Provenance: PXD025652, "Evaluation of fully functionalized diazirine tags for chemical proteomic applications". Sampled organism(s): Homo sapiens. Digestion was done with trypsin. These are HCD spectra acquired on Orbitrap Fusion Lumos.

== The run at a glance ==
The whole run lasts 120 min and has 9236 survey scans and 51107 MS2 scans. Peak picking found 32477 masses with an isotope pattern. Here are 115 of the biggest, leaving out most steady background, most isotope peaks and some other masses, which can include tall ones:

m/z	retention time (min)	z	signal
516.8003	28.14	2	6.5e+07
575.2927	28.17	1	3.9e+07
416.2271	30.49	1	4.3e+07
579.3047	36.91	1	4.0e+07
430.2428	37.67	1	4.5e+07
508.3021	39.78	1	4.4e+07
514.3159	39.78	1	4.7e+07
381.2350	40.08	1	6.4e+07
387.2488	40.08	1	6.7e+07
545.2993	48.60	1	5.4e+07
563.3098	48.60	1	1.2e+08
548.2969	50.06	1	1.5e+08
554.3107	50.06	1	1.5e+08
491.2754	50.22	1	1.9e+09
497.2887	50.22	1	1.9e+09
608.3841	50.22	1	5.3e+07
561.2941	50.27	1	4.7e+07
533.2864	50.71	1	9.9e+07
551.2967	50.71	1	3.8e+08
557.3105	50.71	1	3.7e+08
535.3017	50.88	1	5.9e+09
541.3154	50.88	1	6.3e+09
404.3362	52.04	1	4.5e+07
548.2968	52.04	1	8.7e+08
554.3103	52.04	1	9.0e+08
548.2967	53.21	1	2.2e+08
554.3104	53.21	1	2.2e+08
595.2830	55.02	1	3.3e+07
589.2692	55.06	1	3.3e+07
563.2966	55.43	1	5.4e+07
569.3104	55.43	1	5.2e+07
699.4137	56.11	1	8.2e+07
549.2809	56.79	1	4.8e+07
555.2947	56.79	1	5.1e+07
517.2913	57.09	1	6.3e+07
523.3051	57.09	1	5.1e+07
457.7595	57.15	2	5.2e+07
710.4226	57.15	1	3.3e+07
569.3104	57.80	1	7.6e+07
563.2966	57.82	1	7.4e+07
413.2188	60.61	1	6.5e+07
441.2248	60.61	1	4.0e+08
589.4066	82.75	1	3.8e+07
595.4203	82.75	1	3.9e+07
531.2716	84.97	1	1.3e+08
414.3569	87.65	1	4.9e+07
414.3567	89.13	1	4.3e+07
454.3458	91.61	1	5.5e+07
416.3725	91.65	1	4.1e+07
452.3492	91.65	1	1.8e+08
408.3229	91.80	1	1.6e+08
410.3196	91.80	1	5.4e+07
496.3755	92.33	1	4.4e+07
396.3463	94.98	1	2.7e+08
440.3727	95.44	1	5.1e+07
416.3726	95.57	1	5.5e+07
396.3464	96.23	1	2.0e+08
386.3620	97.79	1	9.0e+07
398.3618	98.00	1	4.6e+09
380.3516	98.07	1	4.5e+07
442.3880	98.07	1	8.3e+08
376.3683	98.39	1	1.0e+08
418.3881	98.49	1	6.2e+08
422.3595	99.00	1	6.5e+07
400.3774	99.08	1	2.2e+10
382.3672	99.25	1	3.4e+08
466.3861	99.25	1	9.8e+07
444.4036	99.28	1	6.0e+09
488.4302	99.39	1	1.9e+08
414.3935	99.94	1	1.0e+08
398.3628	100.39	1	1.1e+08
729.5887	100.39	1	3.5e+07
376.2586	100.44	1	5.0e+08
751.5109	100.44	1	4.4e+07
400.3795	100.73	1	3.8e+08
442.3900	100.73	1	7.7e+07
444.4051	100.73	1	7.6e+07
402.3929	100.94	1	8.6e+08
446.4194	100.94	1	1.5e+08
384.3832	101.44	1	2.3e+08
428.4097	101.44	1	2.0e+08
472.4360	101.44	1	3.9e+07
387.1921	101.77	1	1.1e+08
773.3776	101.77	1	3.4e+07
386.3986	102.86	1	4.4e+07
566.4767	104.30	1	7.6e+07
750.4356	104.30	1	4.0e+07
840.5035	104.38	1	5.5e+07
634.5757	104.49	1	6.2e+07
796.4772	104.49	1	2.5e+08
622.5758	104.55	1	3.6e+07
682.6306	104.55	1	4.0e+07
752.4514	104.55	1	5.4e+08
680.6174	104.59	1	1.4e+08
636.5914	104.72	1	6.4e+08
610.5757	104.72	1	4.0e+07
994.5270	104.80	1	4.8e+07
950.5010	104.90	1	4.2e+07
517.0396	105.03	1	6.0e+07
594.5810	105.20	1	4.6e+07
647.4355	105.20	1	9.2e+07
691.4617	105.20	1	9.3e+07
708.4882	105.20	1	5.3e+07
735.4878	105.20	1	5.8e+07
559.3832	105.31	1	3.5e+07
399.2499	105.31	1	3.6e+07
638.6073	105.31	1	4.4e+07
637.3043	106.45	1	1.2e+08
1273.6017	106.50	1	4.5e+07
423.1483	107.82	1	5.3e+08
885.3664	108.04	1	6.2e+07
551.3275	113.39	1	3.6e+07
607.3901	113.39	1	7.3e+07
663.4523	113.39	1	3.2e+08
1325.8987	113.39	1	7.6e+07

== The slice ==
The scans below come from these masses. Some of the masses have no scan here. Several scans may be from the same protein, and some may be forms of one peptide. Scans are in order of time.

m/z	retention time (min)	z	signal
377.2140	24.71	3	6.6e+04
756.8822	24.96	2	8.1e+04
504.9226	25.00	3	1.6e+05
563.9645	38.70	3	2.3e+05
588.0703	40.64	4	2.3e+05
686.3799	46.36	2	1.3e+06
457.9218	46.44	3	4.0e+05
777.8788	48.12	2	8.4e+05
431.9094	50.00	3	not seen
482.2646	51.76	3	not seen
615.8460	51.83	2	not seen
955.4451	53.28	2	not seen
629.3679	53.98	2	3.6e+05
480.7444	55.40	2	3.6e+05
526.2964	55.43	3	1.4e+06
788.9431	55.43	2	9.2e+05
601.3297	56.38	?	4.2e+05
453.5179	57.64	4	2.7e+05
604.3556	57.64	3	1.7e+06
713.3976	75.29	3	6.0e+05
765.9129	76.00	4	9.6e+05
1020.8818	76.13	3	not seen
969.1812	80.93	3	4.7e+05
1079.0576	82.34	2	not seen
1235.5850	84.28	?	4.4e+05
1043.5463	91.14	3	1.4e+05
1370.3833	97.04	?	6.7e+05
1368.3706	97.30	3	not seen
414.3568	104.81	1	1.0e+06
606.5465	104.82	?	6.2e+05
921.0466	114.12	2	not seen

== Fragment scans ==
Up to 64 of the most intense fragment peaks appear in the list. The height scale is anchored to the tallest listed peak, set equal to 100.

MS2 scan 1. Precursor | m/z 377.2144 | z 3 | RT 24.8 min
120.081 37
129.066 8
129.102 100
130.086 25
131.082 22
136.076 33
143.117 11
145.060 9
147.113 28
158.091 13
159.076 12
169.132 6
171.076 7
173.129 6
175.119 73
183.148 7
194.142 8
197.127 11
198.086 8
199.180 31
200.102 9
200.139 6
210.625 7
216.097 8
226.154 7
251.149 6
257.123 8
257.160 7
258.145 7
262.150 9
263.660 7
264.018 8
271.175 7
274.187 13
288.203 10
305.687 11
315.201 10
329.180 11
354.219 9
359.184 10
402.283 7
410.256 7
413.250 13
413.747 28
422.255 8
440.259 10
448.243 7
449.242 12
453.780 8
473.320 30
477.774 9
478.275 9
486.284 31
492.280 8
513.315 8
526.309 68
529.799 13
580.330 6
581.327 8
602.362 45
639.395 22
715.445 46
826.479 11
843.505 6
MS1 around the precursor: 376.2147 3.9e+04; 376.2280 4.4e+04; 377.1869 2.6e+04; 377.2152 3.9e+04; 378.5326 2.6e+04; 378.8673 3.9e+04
Top hit: ASGAQLEAKVR
Confidence in the match: 0.99
Protein: Voltage-gated monoatomic cation channel TMEM109 (TMEM109, Q9BVC6)
Interpreted peaks: {"y_1": 175.119, "y_2": 274.187, "y_3": 402.283, "y_4": 473.320, "y_5": 602.362, "y_6": 715.445, "y_7": 843.505, "y_7^2": 422.255, "y_9^2": 486.284, "y_10^2": 529.799, "b_2": 159.076, "b_3": 216.097, "y_1-NH3": 158.091, "y_2-NH3": 257.160, "y_7-NH3": 826.479, "y_7-H2O^2": 413.250, "y_7-NH3^2": 413.747, "y_9-NH3^2": 477.774, "b_3-H2O": 198.086, "a_2": 131.082, "int GAQ": 257.123, "int EAK": 329.180, "y_9-NH3^2 isotope": 478.275}

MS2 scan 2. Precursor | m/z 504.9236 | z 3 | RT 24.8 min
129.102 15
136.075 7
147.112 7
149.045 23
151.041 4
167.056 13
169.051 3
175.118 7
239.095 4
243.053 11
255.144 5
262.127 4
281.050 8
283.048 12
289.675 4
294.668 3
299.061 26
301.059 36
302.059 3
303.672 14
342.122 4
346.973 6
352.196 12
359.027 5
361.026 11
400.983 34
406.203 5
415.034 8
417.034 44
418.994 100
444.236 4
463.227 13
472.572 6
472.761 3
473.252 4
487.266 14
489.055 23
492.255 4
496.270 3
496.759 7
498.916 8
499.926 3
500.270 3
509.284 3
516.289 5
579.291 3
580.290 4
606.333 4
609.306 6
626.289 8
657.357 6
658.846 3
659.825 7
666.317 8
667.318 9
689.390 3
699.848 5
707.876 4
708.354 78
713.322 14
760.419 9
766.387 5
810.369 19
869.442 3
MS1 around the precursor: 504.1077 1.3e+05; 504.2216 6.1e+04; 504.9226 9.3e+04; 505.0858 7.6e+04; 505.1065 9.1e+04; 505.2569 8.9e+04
Top hit: PPTRGPPPSYGGSSR
Confidence in the match: 0.99
Protein: RNA-binding motif protein, X chromosome (RBMX, P38159)
Interpreted peaks: {"y_1": 175.118, "y_4": 406.203, "y_5": 463.227, "y_6": 626.289, "y_7": 713.322, "y_8": 810.369, "y_12^2": 609.306, "y_13^2": 659.825, "y_14^2": 708.354, "y_14^3": 472.572, "b_5": 509.284, "b_5^2": 255.144, "b_6": 606.333, "b_6^2": 303.672, "b_7^2": 352.196, "b_9^2": 444.236, "y_14-NH3^2": 699.848, "b_5-NH3": 492.255, "b_6-H2O^2": 294.668, "p-H2O^3": 498.916, "Imm-Y": 136.075}

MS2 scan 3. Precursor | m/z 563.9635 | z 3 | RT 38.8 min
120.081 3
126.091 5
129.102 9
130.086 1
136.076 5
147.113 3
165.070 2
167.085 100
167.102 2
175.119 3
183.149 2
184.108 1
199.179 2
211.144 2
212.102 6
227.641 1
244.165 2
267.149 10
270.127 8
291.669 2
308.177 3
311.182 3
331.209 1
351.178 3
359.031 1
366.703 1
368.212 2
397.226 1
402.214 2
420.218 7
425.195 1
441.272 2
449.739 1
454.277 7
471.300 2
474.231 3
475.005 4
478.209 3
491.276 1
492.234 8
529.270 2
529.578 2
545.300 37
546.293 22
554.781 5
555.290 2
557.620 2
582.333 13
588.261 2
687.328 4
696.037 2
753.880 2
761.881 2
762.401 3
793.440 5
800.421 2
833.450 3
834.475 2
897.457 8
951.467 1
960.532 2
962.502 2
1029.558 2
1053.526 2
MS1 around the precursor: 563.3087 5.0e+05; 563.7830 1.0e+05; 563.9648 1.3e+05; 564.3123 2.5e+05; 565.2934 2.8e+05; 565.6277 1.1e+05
Top hit: RTPVQPNPIVYM[Oxidation]MK
Confidence in the match: 0.50
Lower-ranked matches: RTPVQPNPIVYMM[Oxidation]K (confidence 0.50)
Too few site-determining ions to place the modification firmly.
Protein: NADH dehydrogenase [ubiquinone] 1 beta subcomplex subunit 10 (NDUFB10, O96000)
Interpreted peaks (top candidate): {"y_1": 147.113, "y_3": 425.195, "y_4": 588.261, "y_5": 687.328, "y_7": 897.457, "y_9^2": 554.781, "b_4": 454.277, "b_4^2": 227.641, "b_5": 582.333, "b_5^2": 291.669, "b_7": 793.440, "b_7^2": 397.226, "y_1-H2O": 129.102, "y_1-NH3": 130.086, "Imm-Y": 136.076}

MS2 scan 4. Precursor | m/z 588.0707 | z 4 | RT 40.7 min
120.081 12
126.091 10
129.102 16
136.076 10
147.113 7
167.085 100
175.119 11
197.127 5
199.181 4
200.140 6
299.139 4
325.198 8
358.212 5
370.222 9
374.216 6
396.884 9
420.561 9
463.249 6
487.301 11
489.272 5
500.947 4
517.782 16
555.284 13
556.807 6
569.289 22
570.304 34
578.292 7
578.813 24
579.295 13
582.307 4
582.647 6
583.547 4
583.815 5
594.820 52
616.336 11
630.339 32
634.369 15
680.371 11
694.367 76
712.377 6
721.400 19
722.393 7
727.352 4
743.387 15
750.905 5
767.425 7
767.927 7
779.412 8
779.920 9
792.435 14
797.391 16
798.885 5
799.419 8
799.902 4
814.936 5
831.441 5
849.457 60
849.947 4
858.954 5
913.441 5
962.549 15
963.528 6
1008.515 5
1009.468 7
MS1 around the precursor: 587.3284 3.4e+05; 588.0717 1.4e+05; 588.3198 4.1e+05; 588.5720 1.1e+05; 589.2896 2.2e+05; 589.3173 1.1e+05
Top hit: RRQHLGATGGPGAQLGASFLQAR
Confidence in the match: 0.99
Protein: Ceroid-lipofuscinosis neuronal protein 6 (CLN6, Q9NWW5)
Interpreted peaks: {"y_1": 175.119, "y_3": 374.216, "y_4": 487.301, "y_5": 634.369, "y_6": 721.400, "y_7": 792.435, "y_8": 849.457, "y_9": 962.549, "b_9^2": 489.272, "b_10^2": 517.782, "b_12^2": 594.820, "b_12^3": 396.884, "b_13^2": 630.339, "b_13^3": 420.561, "b_14^2": 694.367, "b_14^3": 463.249, "b_15^2": 750.905, "b_15^3": 500.947, "b_16^2": 779.412, "b_17^2": 814.936, "y_8-H2O": 831.441, "b_18-NH3^2": 849.947, "p-NH3^4": 583.815, "Imm-F": 120.081, "b_16^2 isotope": 779.920}

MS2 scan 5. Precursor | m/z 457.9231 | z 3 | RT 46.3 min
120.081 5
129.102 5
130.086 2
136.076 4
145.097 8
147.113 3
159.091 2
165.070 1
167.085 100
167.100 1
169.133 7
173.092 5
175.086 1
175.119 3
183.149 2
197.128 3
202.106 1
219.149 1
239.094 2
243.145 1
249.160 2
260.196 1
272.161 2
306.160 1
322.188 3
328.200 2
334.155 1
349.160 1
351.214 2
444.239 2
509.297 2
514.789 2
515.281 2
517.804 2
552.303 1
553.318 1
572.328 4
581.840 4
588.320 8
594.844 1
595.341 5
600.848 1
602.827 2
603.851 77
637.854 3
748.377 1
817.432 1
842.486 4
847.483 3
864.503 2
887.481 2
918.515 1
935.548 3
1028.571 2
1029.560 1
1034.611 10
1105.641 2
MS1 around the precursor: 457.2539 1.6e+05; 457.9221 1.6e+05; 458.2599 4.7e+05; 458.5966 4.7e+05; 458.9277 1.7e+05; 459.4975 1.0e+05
Top hit: PVFWSQRPNLK
Confidence in the match: 0.90
Protein: Phosphatidylinositol-3-phosphatase SAC1 (SACM1L, Q9NTJ5)
Interpreted peaks: {"y_1": 147.113, "y_2": 260.196, "y_7": 842.486, "y_8": 1028.571, "y_8^2": 514.789, "y_9^2": 588.320, "y_10^2": 637.854, "b_2": 197.128, "y_1-H2O": 129.102, "y_1-NH3": 130.086, "a_2": 169.133, "Imm-F": 120.081, "Imm-W": 159.091}

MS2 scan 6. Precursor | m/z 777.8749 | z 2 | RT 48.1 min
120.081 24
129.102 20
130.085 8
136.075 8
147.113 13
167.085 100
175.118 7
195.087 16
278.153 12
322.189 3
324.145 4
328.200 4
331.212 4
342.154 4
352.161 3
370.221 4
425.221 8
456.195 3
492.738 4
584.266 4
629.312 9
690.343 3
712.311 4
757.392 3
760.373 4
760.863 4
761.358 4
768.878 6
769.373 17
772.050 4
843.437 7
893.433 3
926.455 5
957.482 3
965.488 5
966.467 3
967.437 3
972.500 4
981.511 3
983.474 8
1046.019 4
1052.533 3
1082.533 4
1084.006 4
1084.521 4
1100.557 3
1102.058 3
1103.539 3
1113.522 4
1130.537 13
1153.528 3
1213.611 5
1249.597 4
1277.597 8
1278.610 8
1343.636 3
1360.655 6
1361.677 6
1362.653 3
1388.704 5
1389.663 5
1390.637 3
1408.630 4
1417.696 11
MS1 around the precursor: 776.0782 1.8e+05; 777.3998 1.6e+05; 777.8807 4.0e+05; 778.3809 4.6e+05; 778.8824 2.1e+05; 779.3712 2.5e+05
Top hit: HGFNQQTLGFFMK
Confidence in the match: 0.99
Protein: CAAX prenyl protease 1 homolog (ZMPSTE24, O75844)
Interpreted peaks: {"y_1": 147.113, "y_2": 278.153, "y_3": 425.221, "y_5": 629.312, "y_7": 843.437, "y_10": 1213.611, "y_11": 1360.655, "y_12": 1417.696, "b_2": 195.087, "b_3": 342.154, "b_4": 456.195, "b_5": 584.266, "b_6": 712.311, "b_8": 926.455, "b_9": 983.474, "b_10": 1130.537, "b_11": 1277.597, "b_12": 1408.630, "y_1-H2O": 129.102, "y_1-NH3": 130.085, "y_9-NH3": 1082.533, "y_11-NH3": 1343.636, "b_3-H2O": 324.145, "b_10-NH3": 1113.522, "b_12-H2O": 1390.637, "p-H2O^2": 768.878, "p-NH3^2": 769.373, "Imm-F": 120.081, "b_11 isotope": 1278.610}

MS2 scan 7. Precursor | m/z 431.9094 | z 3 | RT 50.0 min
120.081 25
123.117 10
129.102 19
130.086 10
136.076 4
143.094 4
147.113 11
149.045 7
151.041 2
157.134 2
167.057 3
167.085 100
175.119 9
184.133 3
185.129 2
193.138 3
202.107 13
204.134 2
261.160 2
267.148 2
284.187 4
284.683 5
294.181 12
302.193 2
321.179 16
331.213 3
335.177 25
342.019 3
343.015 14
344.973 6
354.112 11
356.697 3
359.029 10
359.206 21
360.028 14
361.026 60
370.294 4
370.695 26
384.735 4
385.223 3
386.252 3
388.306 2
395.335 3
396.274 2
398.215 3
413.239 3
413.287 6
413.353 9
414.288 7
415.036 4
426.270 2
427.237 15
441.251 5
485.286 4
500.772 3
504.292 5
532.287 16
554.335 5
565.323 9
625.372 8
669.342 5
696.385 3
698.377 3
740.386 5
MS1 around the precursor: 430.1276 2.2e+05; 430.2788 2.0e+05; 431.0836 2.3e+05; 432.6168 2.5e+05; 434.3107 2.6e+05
Top hit: DRLFHALFFK
Confidence in the match: 0.99
Protein: Membralin (TMEM259, Q4ZIN3)
Interpreted peaks: {"y_1": 147.113, "y_2": 294.181, "y_3": 441.251, "y_4": 554.335, "y_5": 625.372, "b_3": 385.223, "b_4": 532.287, "b_5": 669.342, "b_5^2": 335.177, "b_6": 740.386, "b_6^2": 370.695, "b_7^2": 427.237, "b_8^2": 500.772, "y_1-H2O": 129.102, "y_1-NH3": 130.086, "a_4": 504.292, "int LFH": 398.215, "Imm-F": 120.081}

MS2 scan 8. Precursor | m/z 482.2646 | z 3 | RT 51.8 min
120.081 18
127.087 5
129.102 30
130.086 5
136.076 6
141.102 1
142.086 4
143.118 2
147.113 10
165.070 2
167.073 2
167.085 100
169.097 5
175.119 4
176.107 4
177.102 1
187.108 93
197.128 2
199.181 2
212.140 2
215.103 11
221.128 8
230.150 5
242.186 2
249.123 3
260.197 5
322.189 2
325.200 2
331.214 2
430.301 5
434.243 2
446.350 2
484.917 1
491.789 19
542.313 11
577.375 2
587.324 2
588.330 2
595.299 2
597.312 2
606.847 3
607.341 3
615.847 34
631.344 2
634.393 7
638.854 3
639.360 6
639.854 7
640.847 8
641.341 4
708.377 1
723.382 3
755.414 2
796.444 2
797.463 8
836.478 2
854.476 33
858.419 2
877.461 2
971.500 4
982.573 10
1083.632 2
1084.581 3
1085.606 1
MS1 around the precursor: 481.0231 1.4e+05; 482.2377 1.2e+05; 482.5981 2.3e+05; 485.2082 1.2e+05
Top hit: DVFTKGYGFGLIK
Confidence in the match: 0.99
Protein: Non-selective voltage-gated ion channel VDAC1 (VDAC1, P21796)
Interpreted peaks: {"y_1": 147.113, "y_2": 260.197, "y_4": 430.301, "y_5": 577.375, "y_6": 634.393, "y_7": 797.463, "y_8": 854.476, "y_9": 982.573, "y_9^2": 491.789, "y_10^2": 542.313, "y_11^2": 615.847, "b_2": 215.103, "y_1-H2O": 129.102, "y_1-NH3": 130.086, "y_2-H2O": 242.186, "y_11-H2O^2": 606.847, "a_2": 187.108, "int TK-H2O": 212.140, "int FT-CO": 221.128, "int TK": 230.150, "int FT": 249.123, "int FTKG": 434.243, "Imm-F": 120.081, "Imm-Y": 136.076}

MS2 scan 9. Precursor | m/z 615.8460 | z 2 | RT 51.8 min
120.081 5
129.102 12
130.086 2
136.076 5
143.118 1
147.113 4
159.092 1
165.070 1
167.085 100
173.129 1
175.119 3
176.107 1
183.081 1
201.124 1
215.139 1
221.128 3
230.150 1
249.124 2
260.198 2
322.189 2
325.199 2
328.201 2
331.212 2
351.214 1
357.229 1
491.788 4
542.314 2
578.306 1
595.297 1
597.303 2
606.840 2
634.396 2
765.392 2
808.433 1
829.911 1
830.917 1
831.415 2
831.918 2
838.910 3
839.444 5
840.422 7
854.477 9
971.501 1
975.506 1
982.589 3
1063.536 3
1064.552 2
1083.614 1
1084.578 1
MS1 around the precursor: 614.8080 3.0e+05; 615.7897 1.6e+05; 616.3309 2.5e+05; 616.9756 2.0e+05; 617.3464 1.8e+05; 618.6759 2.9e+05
Compared with scan 8, the neutral mass is about 214.09 Da lighter. The peaks in common include that scan's y_1, y_2, y_6, y_8, y_9^2 and y_10^2.
Top hit: FTKGYGFGLIK
Confidence in the match: 0.99
Protein: Non-selective voltage-gated ion channel VDAC1 (VDAC1, P21796)
Interpreted peaks: {"y_1": 147.113, "y_2": 260.198, "y_6": 634.396, "y_8": 854.477, "y_9^2": 491.788, "y_10": 1083.614, "y_10^2": 542.314, "b_2": 249.124, "b_5": 597.303, "b_9": 971.501, "b_10": 1084.578, "y_1-H2O": 129.102, "y_1-NH3": 130.086, "a_2": 221.128, "p-H2O^2": 606.840, "Imm-F": 120.081, "Imm-Y": 136.076}

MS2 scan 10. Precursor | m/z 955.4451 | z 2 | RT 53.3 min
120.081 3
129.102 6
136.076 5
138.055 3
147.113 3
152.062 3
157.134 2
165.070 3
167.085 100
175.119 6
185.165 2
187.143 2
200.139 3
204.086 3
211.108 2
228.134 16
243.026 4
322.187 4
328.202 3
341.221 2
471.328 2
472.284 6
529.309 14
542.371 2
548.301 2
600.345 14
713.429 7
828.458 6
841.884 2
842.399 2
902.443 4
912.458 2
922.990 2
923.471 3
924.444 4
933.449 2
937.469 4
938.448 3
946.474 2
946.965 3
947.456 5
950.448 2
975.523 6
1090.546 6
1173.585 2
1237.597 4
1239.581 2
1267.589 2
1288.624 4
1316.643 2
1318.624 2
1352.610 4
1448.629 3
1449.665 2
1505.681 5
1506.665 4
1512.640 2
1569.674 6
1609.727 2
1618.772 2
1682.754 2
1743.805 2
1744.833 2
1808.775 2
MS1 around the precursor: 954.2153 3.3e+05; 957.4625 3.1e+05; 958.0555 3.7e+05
Top hit: INLGC[Carbamidomethyl]DM[Oxidation]DFDIAGPSIR
Confidence in the match: 0.99
Protein: Non-selective voltage-gated ion channel VDAC1 (VDAC1, P21796)
Interpreted peaks: {"y_1": 175.119, "y_4": 472.284, "y_5": 529.309, "y_6": 600.345, "y_7": 713.429, "y_8": 828.458, "y_9": 975.523, "y_10": 1090.546, "y_11": 1237.597, "y_12": 1352.610, "y_13": 1512.640, "y_14": 1569.674, "y_15": 1682.754, "y_15^2": 841.884, "b_2": 228.134, "b_3": 341.221, "y_11-CH4SO": 1173.585, "b_2-NH3": 211.108, "a_2": 200.139, "Imm-F": 120.081}

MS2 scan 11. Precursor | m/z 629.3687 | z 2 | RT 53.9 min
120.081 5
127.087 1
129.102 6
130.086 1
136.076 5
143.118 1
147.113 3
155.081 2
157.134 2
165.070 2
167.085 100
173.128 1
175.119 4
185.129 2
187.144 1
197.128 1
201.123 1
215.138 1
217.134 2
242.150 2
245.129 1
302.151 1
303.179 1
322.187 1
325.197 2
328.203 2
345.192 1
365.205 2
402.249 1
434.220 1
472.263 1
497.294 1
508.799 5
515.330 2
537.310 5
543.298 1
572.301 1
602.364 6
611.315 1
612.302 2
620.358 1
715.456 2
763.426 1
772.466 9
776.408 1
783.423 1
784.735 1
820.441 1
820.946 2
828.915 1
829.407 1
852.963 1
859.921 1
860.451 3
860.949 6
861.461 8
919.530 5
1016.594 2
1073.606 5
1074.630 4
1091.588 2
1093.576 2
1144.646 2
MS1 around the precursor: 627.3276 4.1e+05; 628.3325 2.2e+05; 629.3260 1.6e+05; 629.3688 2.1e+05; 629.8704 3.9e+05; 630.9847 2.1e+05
Top hit: IAGPFGLSLVQR
Confidence in the match: 0.99
Protein: 1-acylglycerol-3-phosphate O-acyltransferase ABHD5 (ABHD5, Q8WTS1)
Interpreted peaks: {"y_1": 175.119, "y_2": 303.179, "y_3": 402.249, "y_4": 515.330, "y_5": 602.364, "y_6": 715.456, "y_7": 772.466, "y_8": 919.530, "y_9": 1016.594, "y_9^2": 508.799, "y_10": 1073.606, "y_10^2": 537.310, "y_11": 1144.646, "b_2": 185.129, "b_3": 242.150, "b_6": 543.298, "a_2": 157.134, "p-H2O^2": 620.358, "int GPF": 302.151, "Imm-F": 120.081}

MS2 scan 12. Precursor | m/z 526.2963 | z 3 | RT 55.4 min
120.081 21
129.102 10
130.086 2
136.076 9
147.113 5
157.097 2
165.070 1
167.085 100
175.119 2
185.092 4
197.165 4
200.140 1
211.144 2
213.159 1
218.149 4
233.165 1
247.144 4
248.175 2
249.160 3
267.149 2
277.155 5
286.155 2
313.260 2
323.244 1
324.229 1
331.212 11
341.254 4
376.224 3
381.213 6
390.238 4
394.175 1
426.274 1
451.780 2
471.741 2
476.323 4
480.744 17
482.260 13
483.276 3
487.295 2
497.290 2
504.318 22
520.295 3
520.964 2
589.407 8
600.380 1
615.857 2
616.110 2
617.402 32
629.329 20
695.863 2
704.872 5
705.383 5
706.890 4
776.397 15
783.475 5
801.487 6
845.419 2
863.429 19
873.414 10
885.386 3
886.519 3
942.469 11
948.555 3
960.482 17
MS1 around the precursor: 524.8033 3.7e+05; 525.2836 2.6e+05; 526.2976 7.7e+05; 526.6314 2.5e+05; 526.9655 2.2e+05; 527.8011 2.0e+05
Top hit: KVLYLPSFFTYAK
Confidence in the match: 0.99
Protein: Mitochondrial carrier homolog 1 (MTCH1, Q9NZJ7)
Interpreted peaks: {"y_1": 147.113, "y_2": 218.149, "y_3": 381.213, "y_4": 482.260, "y_5": 629.329, "y_6": 776.397, "y_7": 863.429, "y_8": 960.482, "y_8^2": 480.744, "b_3": 341.254, "b_4": 504.318, "b_5": 617.402, "b_7": 801.487, "b_8": 948.555, "y_1-H2O": 129.102, "y_1-NH3": 130.086, "y_2-H2O": 200.140, "y_7-H2O": 845.419, "y_8-H2O": 942.469, "y_8-H2O^2": 471.741, "b_2-NH3": 211.144, "b_3-H2O": 323.244, "b_3-NH3": 324.229, "b_4-NH3": 487.295, "b_5-NH3": 600.380, "b_7-H2O": 783.475, "b_12-H2O^2": 706.890, "a_3": 313.260, "a_4": 476.323, "a_5": 589.407, "p-H2O^3": 520.295, "int PS-CO": 157.097, "int PS": 185.092, "int VL": 213.159, "int LY-CO": 249.160, "int LY": 277.155, "int VLY": 376.224, "int LYL": 390.238, "Imm-F": 120.081, "Imm-Y": 136.076}

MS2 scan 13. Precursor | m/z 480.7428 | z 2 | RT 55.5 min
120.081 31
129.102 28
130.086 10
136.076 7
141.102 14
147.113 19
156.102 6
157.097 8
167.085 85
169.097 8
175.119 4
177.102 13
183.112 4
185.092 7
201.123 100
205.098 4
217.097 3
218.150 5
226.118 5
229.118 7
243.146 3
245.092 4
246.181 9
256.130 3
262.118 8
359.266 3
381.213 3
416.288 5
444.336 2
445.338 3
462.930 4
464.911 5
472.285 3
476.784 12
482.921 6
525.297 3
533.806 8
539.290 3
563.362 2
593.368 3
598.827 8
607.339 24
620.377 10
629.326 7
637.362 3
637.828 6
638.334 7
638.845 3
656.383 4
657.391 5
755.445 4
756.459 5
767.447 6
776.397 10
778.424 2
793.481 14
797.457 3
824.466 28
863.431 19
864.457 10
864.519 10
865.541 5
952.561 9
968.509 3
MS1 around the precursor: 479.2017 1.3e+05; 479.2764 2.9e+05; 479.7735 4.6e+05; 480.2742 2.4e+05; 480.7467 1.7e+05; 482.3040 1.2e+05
Relative to scan 12, this peptide measures about 616.40 Da lighter. The two peak together, so the shorter may have broken off the longer in the ion source. The peaks in common include scan 12's y_1, y_2, y_3, y_5, y_6 and y_7. Shifted by that mass: that scan's b_7 to 185.092 (b_2 here).
Top hit: PSFFTYAK
Confidence in the match: 0.99
Protein: Mitochondrial carrier homolog 1 (MTCH1, Q9NZJ7)
Interpreted peaks: {"y_1": 147.113, "y_2": 218.150, "y_3": 381.213, "y_5": 629.326, "y_6": 776.397, "y_7": 863.431, "b_2": 185.092, "y_1-H2O": 129.102, "y_1-NH3": 130.086, "y_2-NH3": 201.123, "a_2": 157.097, "Imm-F": 120.081, "Imm-Y": 136.076}

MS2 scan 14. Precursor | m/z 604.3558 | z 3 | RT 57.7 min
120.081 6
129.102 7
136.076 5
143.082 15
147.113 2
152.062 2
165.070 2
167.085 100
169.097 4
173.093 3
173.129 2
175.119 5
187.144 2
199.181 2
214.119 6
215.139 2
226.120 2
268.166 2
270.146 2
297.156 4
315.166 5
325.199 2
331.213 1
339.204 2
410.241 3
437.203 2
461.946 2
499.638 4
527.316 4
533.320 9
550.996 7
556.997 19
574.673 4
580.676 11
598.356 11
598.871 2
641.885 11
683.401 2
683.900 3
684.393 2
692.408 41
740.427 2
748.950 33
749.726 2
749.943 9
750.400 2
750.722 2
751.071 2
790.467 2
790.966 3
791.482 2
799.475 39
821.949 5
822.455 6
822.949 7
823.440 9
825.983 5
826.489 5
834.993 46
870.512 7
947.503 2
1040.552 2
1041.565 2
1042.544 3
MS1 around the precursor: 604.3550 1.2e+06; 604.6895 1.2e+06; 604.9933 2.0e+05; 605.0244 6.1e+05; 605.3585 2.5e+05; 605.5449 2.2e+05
Top hit: AAATLTSKLYSLLFRR
Confidence in the match: 0.99
Protein: Cytochrome b-c1 complex subunit 9 (UQCR10, Q9UDW1)
Interpreted peaks: {"y_1": 175.119, "y_6": 791.482, "y_10^2": 641.885, "y_11^2": 692.408, "y_12^2": 748.950, "y_13^2": 799.475, "y_13^3": 533.320, "y_14^2": 834.993, "y_14^3": 556.997, "y_15^2": 870.512, "y_15^3": 580.676, "b_2": 143.082, "b_3": 214.119, "b_4": 315.166, "y_11-H2O^2": 683.401, "y_11-NH3^2": 683.900, "y_13-H2O^2": 790.467, "y_13-NH3^2": 790.966, "y_14-H2O^2": 825.983, "b_4-H2O": 297.156, "b_5-H2O": 410.241, "p-H2O^3": 598.356, "int AT": 173.093, "int TL-CO": 187.144, "int TL": 215.139, "Imm-F": 120.081, "Imm-Y": 136.076, "y_14-H2O^2 isotope": 826.489}

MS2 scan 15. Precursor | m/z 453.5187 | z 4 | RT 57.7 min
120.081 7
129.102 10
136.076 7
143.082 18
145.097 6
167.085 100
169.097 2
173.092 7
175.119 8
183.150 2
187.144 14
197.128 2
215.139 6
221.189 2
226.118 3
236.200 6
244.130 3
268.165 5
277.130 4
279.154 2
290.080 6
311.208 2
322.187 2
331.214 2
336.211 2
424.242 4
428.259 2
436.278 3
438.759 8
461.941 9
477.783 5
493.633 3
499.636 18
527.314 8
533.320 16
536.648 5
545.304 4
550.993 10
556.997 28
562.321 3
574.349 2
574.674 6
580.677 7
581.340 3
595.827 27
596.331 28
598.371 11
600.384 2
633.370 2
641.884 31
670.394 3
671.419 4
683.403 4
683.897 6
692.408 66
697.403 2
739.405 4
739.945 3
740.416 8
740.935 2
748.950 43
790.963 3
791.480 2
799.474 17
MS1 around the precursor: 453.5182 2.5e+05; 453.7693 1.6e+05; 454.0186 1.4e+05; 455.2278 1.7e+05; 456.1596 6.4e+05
Same neutral mass as scan 14, at another charge and at about the same time. The peaks in common include that scan's y_1, y_10^2, y_11^2, y_12^2, y_13^2, y_13^3, y_14^3 and y_15^3.
Top hit: AAATLTSKLYSLLFRR
Confidence in the match: 0.99
Protein: Cytochrome b-c1 complex subunit 9 (UQCR10, Q9UDW1)
Interpreted peaks: {"y_1": 175.119, "y_7^2": 477.783, "y_9^2": 598.371, "y_10^2": 641.884, "y_11^2": 692.408, "y_11^3": 461.941, "y_12^2": 748.950, "y_12^3": 499.636, "y_13^2": 799.474, "y_13^3": 533.320, "y_14^3": 556.997, "y_15^3": 580.677, "b_2": 143.082, "y_4-NH3": 574.349, "y_10-NH3^2": 633.370, "y_11-H2O^2": 683.403, "y_11-NH3^2": 683.897, "y_12-H2O^2": 739.945, "y_13-NH3^2": 790.963, "b_11-H2O^2": 545.304, "int AT-CO": 145.097, "int AT": 173.092, "int TL-CO": 187.144, "int TL-H2O": 197.128, "int TL": 215.139, "int AAT-H2O": 226.118, "int AAT": 244.130, "Imm-F": 120.081, "Imm-Y": 136.076}

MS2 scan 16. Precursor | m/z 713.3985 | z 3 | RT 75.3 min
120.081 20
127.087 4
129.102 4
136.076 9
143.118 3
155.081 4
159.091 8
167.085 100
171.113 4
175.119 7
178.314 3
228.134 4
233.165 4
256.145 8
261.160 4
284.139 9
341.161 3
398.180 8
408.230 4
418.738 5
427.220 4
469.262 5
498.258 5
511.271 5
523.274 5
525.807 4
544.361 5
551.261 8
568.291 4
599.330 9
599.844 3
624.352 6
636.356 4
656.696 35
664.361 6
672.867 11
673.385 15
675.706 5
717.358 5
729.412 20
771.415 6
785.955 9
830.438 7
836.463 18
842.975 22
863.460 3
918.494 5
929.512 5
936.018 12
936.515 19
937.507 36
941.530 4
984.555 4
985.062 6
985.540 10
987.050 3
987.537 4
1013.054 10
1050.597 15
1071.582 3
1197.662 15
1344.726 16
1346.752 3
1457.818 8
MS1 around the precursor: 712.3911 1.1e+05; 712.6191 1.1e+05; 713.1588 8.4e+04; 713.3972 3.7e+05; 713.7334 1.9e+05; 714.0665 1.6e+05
Top hit: LGPWNIIFFITYEQLKR
Confidence in the match: 0.99
Protein: Brain mitochondrial carrier protein 1 (SLC25A14, O95258)
Interpreted peaks: {"y_1": 175.119, "y_4": 544.361, "y_6": 836.463, "y_6^2": 418.738, "y_7": 937.507, "y_7^2": 469.262, "y_8": 1050.597, "y_8^2": 525.807, "y_9": 1197.662, "y_9^2": 599.330, "y_10": 1344.726, "y_10^2": 672.867, "y_11": 1457.818, "y_11^2": 729.412, "y_12^2": 785.955, "y_13^2": 842.975, "y_14^2": 936.018, "y_15^2": 984.555, "y_15^3": 656.696, "y_16^2": 1013.054, "y_16^3": 675.706, "b_2": 171.113, "b_5": 568.291, "b_8": 941.530, "y_10-NH3^2": 664.361, "b_5-NH3": 551.261, "b_9-NH3": 1071.582, "a_2": 143.118, "int GP-CO": 127.087, "int GP": 155.081, "int NI": 228.134, "int IF-CO": 233.165, "int PW-CO": 256.145, "int IF": 261.160, "int PW": 284.139, "int GPW": 341.161, "int PWN": 398.180, "int IFF": 408.230, "int PWNI": 511.271, "int PWNII": 624.352, "int PWNIIF": 771.415, "Imm-F": 120.081, "Imm-Y": 136.076, "Imm-W": 159.091, "y_14^2 isotope": 936.515, "y_15^2 isotope": 985.062}

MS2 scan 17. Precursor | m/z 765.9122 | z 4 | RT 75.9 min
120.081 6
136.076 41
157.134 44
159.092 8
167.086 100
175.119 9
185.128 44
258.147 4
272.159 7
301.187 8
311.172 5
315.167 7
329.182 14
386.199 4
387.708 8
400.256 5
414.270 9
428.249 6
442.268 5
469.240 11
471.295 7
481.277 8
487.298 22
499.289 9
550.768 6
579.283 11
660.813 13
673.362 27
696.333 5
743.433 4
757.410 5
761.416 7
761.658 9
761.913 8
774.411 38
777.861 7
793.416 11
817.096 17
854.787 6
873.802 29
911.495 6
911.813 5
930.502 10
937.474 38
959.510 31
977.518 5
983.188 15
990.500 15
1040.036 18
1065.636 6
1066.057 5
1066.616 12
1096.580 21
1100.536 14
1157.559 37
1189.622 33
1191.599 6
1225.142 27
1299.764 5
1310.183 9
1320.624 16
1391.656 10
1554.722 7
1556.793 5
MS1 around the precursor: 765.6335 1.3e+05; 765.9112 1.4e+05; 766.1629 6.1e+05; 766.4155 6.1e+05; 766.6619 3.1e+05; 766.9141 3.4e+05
Top hit: IASGLGLAWIVGRVLYAYGYYTGEPSKR
Confidence in the match: 0.99
Protein: Glutathione S-transferase 3, mitochondrial (MGST3, O14880)
Interpreted peaks: {"y_1": 175.119, "y_4": 487.298, "y_6": 673.362, "y_7": 774.411, "y_7^2": 387.708, "y_8": 937.474, "y_8^2": 469.240, "y_9": 1100.536, "y_9^2": 550.768, "y_10": 1157.559, "y_10^2": 579.283, "y_11": 1320.624, "y_11^2": 660.813, "y_12": 1391.656, "y_12^2": 696.333, "y_13": 1554.722, "y_13^2": 777.861, "y_17^2": 990.500, "y_18^2": 1040.036, "y_19^2": 1096.580, "y_20^2": 1189.622, "y_20^3": 793.416, "y_21^2": 1225.142, "y_21^3": 817.096, "y_22^3": 854.787, "y_23^2": 1310.183, "y_23^3": 873.802, "y_24^3": 911.495, "y_25^3": 930.502, "y_26^3": 959.510, "y_27^3": 983.188, "b_2": 185.128, "b_3": 272.159, "b_4": 329.182, "b_5": 442.268, "b_6": 499.289, "b_4-H2O": 311.172, "b_6-H2O": 481.277, "a_2": 157.134, "a_4": 301.187, "a_5": 414.270, "a_6": 471.295, "p-H2O^4": 761.416, "p-NH3^4": 761.658, "int SGL": 258.147, "int SGLG": 315.167, "Imm-Y": 136.076, "Imm-W": 159.092, "p-NH3^4 isotope": 761.913}

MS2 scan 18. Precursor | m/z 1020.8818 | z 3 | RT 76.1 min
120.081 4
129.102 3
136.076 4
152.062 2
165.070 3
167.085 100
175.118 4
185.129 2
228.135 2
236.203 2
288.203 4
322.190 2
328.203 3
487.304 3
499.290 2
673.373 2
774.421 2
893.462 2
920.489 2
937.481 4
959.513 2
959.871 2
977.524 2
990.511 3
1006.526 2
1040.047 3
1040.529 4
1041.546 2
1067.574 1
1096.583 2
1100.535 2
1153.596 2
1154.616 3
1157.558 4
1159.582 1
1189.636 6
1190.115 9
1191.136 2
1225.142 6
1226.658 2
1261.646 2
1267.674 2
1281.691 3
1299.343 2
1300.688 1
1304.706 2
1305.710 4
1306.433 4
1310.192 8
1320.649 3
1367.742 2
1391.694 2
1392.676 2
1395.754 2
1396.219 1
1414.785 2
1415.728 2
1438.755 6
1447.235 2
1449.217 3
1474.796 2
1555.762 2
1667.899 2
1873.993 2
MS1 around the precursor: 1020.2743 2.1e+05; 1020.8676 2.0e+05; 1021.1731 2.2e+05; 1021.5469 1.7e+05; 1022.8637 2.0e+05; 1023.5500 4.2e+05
The same neutral mass as scan 17, at another charge and at about the same time. The peaks in common include that scan's y_11, y_17^2, y_18^2, y_19^2, y_20^2, y_21^2, y_23^2 and y_26^3.
Top hit: IASGLGLAWIVGRVLYAYGYYTGEPSKR
Confidence in the match: 0.99
Protein: Glutathione S-transferase 3, mitochondrial (MGST3, O14880)
Interpreted peaks: {"y_1": 175.118, "y_4": 487.304, "y_6": 673.373, "y_7": 774.421, "y_8": 937.481, "y_9": 1100.535, "y_10": 1157.558, "y_11": 1320.649, "y_12": 1391.694, "y_17^2": 990.511, "y_18^2": 1040.047, "y_19^2": 1096.583, "y_20^2": 1189.636, "y_21^2": 1225.142, "y_22^2": 1281.691, "y_23^2": 1310.192, "y_26^2": 1438.755, "y_26^3": 959.513, "b_2": 185.129, "b_6": 499.290, "int GLG": 228.135, "Imm-Y": 136.076}

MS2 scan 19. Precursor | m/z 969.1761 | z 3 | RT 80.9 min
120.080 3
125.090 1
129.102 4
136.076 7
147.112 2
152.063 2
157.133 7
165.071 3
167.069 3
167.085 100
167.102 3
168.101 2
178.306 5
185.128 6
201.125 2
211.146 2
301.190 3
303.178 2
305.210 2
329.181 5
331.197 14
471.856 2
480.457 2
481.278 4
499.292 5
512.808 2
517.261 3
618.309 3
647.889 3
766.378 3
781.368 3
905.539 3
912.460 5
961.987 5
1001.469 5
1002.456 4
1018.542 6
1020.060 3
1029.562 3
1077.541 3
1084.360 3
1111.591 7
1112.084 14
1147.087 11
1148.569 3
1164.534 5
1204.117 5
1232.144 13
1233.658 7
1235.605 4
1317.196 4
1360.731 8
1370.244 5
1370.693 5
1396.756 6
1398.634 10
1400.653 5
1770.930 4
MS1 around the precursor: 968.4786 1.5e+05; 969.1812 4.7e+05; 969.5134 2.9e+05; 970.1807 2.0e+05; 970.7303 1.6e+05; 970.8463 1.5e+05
Top hit: IASGLGLAWIVGRVLYAYGYYTGEPSK as its M+1 isotope
Confidence in the match: 0.99
Protein: Glutathione S-transferase 3, mitochondrial (MGST3, O14880)
Interpreted peaks: {"y_1": 147.112, "y_3": 331.197, "y_5": 517.261, "y_6": 618.309, "y_7": 781.368, "y_9": 1001.469, "y_10": 1164.534, "y_12": 1398.634, "y_16^2": 912.460, "y_17^2": 961.987, "y_18^2": 1018.542, "y_20^2": 1147.087, "y_22^2": 1232.144, "y_24^2": 1317.196, "y_25^2": 1360.731, "b_2": 185.128, "b_4": 329.181, "b_6": 499.292, "b_13^2": 647.889, "y_1-H2O": 129.102, "b_6-H2O": 481.278, "b_26-H2O^2": 1370.693, "a_2": 157.133, "a_4": 301.190, "Imm-Y": 136.076}

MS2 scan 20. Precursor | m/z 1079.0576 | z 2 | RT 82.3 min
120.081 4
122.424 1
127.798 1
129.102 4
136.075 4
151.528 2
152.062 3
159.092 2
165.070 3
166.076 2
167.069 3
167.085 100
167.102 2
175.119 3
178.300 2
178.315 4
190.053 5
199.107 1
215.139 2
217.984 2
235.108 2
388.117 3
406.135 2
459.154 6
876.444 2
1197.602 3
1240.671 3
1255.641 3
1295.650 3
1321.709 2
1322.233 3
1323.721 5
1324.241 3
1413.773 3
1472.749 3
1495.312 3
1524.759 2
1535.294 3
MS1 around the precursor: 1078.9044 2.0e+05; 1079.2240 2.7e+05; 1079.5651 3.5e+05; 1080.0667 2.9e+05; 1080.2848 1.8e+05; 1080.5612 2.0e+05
Top hit: no reliable match

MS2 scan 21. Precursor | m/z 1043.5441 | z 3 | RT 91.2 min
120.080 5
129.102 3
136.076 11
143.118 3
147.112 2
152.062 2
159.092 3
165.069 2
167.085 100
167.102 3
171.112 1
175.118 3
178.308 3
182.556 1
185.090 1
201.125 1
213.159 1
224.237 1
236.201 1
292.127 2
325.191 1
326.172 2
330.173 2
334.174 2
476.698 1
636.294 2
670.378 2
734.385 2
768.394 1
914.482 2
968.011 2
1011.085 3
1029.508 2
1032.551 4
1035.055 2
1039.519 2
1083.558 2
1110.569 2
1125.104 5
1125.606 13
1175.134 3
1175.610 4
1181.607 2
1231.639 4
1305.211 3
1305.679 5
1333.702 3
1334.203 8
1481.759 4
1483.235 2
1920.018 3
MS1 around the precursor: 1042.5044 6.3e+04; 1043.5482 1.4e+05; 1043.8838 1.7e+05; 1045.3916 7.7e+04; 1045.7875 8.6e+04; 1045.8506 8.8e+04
Top hit: GLYQGFNVSVQ[Deamidated]GIIIYRAAYFGIYDTAK
Confidence in the match: 0.65
Lower-ranked matches: GLYQGFNVSVQGIIIYRAAYFGIYDTAK as its M+1 isotope (confidence 0.15); GLYQGFN[Deamidated]VSVQGIIIYRAAYFGIYDTAK (confidence 0.05); anything else (confidence 0.15)
Protein: ADP/ATP translocase 2 (SLC25A5, P05141)
Interpreted peaks (top candidate): {"y_1": 147.112, "y_17^2": 968.011, "y_18^2": 1032.551, "y_20^2": 1125.606, "y_21^2": 1175.134, "y_23^2": 1305.679, "y_24^2": 1334.203, "b_2": 171.112, "b_3": 334.174, "b_21^2": 1181.607, "y_1-H2O": 129.102, "y_2-NH3": 201.125, "b_27-NH3^2": 1483.235, "a_2": 143.118, "Imm-F": 120.080, "Imm-Y": 136.076}

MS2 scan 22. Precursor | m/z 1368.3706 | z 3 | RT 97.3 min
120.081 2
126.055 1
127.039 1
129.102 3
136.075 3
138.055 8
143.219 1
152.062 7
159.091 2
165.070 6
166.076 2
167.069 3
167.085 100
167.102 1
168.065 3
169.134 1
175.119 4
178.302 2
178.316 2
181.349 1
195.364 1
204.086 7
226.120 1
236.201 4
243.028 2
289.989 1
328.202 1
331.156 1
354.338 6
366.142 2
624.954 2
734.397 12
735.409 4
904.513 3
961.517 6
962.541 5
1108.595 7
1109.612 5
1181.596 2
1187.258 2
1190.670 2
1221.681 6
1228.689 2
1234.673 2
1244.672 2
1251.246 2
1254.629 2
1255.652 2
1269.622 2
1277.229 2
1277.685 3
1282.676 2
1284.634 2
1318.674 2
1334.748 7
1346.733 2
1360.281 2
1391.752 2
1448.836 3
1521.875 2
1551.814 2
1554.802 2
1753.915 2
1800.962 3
Top hit: LYQLDKSTFSFWSGLYSETEGTLILLFGGIPYLWR as its M+2 isotope
Confidence in the match: 0.55
Lower-ranked matches: anything else (confidence 0.45)
Protein: CAAX prenyl protease 1 homolog (ZMPSTE24, O75844), if the peptide is right
Interpreted peaks: {"y_1": 175.119, "y_5": 734.397, "y_7": 904.513, "y_8": 961.517, "y_9": 1108.595, "y_10": 1221.681, "y_11": 1334.748, "Imm-F": 120.081, "Imm-Y": 136.075, "Imm-W": 159.091}

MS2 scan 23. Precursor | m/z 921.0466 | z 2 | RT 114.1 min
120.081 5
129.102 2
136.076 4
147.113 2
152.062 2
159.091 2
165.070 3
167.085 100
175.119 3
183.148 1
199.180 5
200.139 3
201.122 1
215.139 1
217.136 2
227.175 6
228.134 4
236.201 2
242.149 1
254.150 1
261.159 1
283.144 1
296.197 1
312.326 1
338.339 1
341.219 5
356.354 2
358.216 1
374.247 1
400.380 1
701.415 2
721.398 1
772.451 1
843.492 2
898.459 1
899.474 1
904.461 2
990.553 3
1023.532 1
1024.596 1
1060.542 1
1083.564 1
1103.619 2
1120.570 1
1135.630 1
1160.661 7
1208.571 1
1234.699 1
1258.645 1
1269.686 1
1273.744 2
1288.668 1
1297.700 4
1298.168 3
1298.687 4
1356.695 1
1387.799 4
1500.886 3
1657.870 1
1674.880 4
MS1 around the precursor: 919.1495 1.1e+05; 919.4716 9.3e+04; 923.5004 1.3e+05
Top hit: NLILNLGLFAAGVWLAR
Confidence in the match: 0.99
Protein: Mitochondrial import receptor subunit TOM6 homolog (TOMM6, Q96B49)
Interpreted peaks: {"y_1": 175.119, "y_6": 701.415, "y_7": 772.451, "y_8": 843.492, "y_9": 990.553, "y_10": 1103.619, "y_11": 1160.661, "y_12": 1273.744, "y_13": 1387.799, "y_14": 1500.886, "b_2": 228.134, "b_3": 341.219, "a_2": 200.139, "Imm-F": 120.081, "Imm-W": 159.091}

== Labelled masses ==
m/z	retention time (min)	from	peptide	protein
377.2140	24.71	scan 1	ASGAQLEAKVR	TMEM109
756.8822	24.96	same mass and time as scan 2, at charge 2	PPTRGPPPSYGGSSR	RBMX
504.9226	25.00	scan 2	PPTRGPPPSYGGSSR	RBMX
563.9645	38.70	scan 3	RTPVQPNPIVYM[Oxidation]MK (site uncertain)	NDUFB10
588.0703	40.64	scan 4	RRQHLGATGGPGAQLGASFLQAR	CLN6
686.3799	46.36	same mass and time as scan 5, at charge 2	PVFWSQRPNLK	SACM1L
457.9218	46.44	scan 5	PVFWSQRPNLK	SACM1L
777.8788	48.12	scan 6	HGFNQQTLGFFMK	ZMPSTE24
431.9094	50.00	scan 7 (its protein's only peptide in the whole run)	DRLFHALFFK	TMEM259 (rests on one peptide)
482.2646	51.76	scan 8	DVFTKGYGFGLIK	VDAC1
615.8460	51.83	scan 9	FTKGYGFGLIK	VDAC1
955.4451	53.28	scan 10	INLGC[Carbamidomethyl]DM[Oxidation]DFDIAGPSIR	VDAC1
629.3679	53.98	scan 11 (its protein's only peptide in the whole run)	IAGPFGLSLVQR	ABHD5 (rests on one peptide)
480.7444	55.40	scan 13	PSFFTYAK	MTCH1
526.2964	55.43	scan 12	KVLYLPSFFTYAK	MTCH1
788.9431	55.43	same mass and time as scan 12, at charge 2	KVLYLPSFFTYAK	MTCH1
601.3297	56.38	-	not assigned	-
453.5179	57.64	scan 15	AAATLTSKLYSLLFRR	UQCR10
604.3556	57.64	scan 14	AAATLTSKLYSLLFRR	UQCR10
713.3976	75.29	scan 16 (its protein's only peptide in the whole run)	LGPWNIIFFITYEQLKR	SLC25A14 (rests on one peptide)
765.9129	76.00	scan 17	IASGLGLAWIVGRVLYAYGYYTGEPSKR	MGST3
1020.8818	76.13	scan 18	IASGLGLAWIVGRVLYAYGYYTGEPSKR	MGST3
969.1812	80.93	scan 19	IASGLGLAWIVGRVLYAYGYYTGEPSK as its M+1 isotope	MGST3
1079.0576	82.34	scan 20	not assigned	-
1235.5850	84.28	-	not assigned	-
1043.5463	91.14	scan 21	GLYQGFNVSVQ[Deamidated]GIIIYRAAYFGIYDTAK (modification uncertain)	SLC25A5
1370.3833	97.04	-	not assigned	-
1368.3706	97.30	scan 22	LYQLDKSTFSFWSGLYSETEGTLILLFGGIPYLWR as its M+2 isotope (uncertain)	ZMPSTE24, if the peptide is right
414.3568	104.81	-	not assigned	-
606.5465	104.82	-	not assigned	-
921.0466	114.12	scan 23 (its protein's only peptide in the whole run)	NLILNLGLFAAGVWLAR	TOMM6 (rests on one peptide)

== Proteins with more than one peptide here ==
- Scans 8, 9 and 10: 3 peptides of Non-selective voltage-gated ion channel VDAC1 (VDAC1, P21796). These scans cover residues 16-28 and 123-139 of its 283 residues.
- Scans 12 and 13: 2 peptides of Mitochondrial carrier homolog 1 (MTCH1, Q9NZJ7). These scans cover residues 125-137 of its 389 residues.
- Scans 17, 18 and 19: 2 peptides of Glutathione S-transferase 3, mitochondrial (MGST3, O14880). These scans cover residues 85-112 of its 152 residues.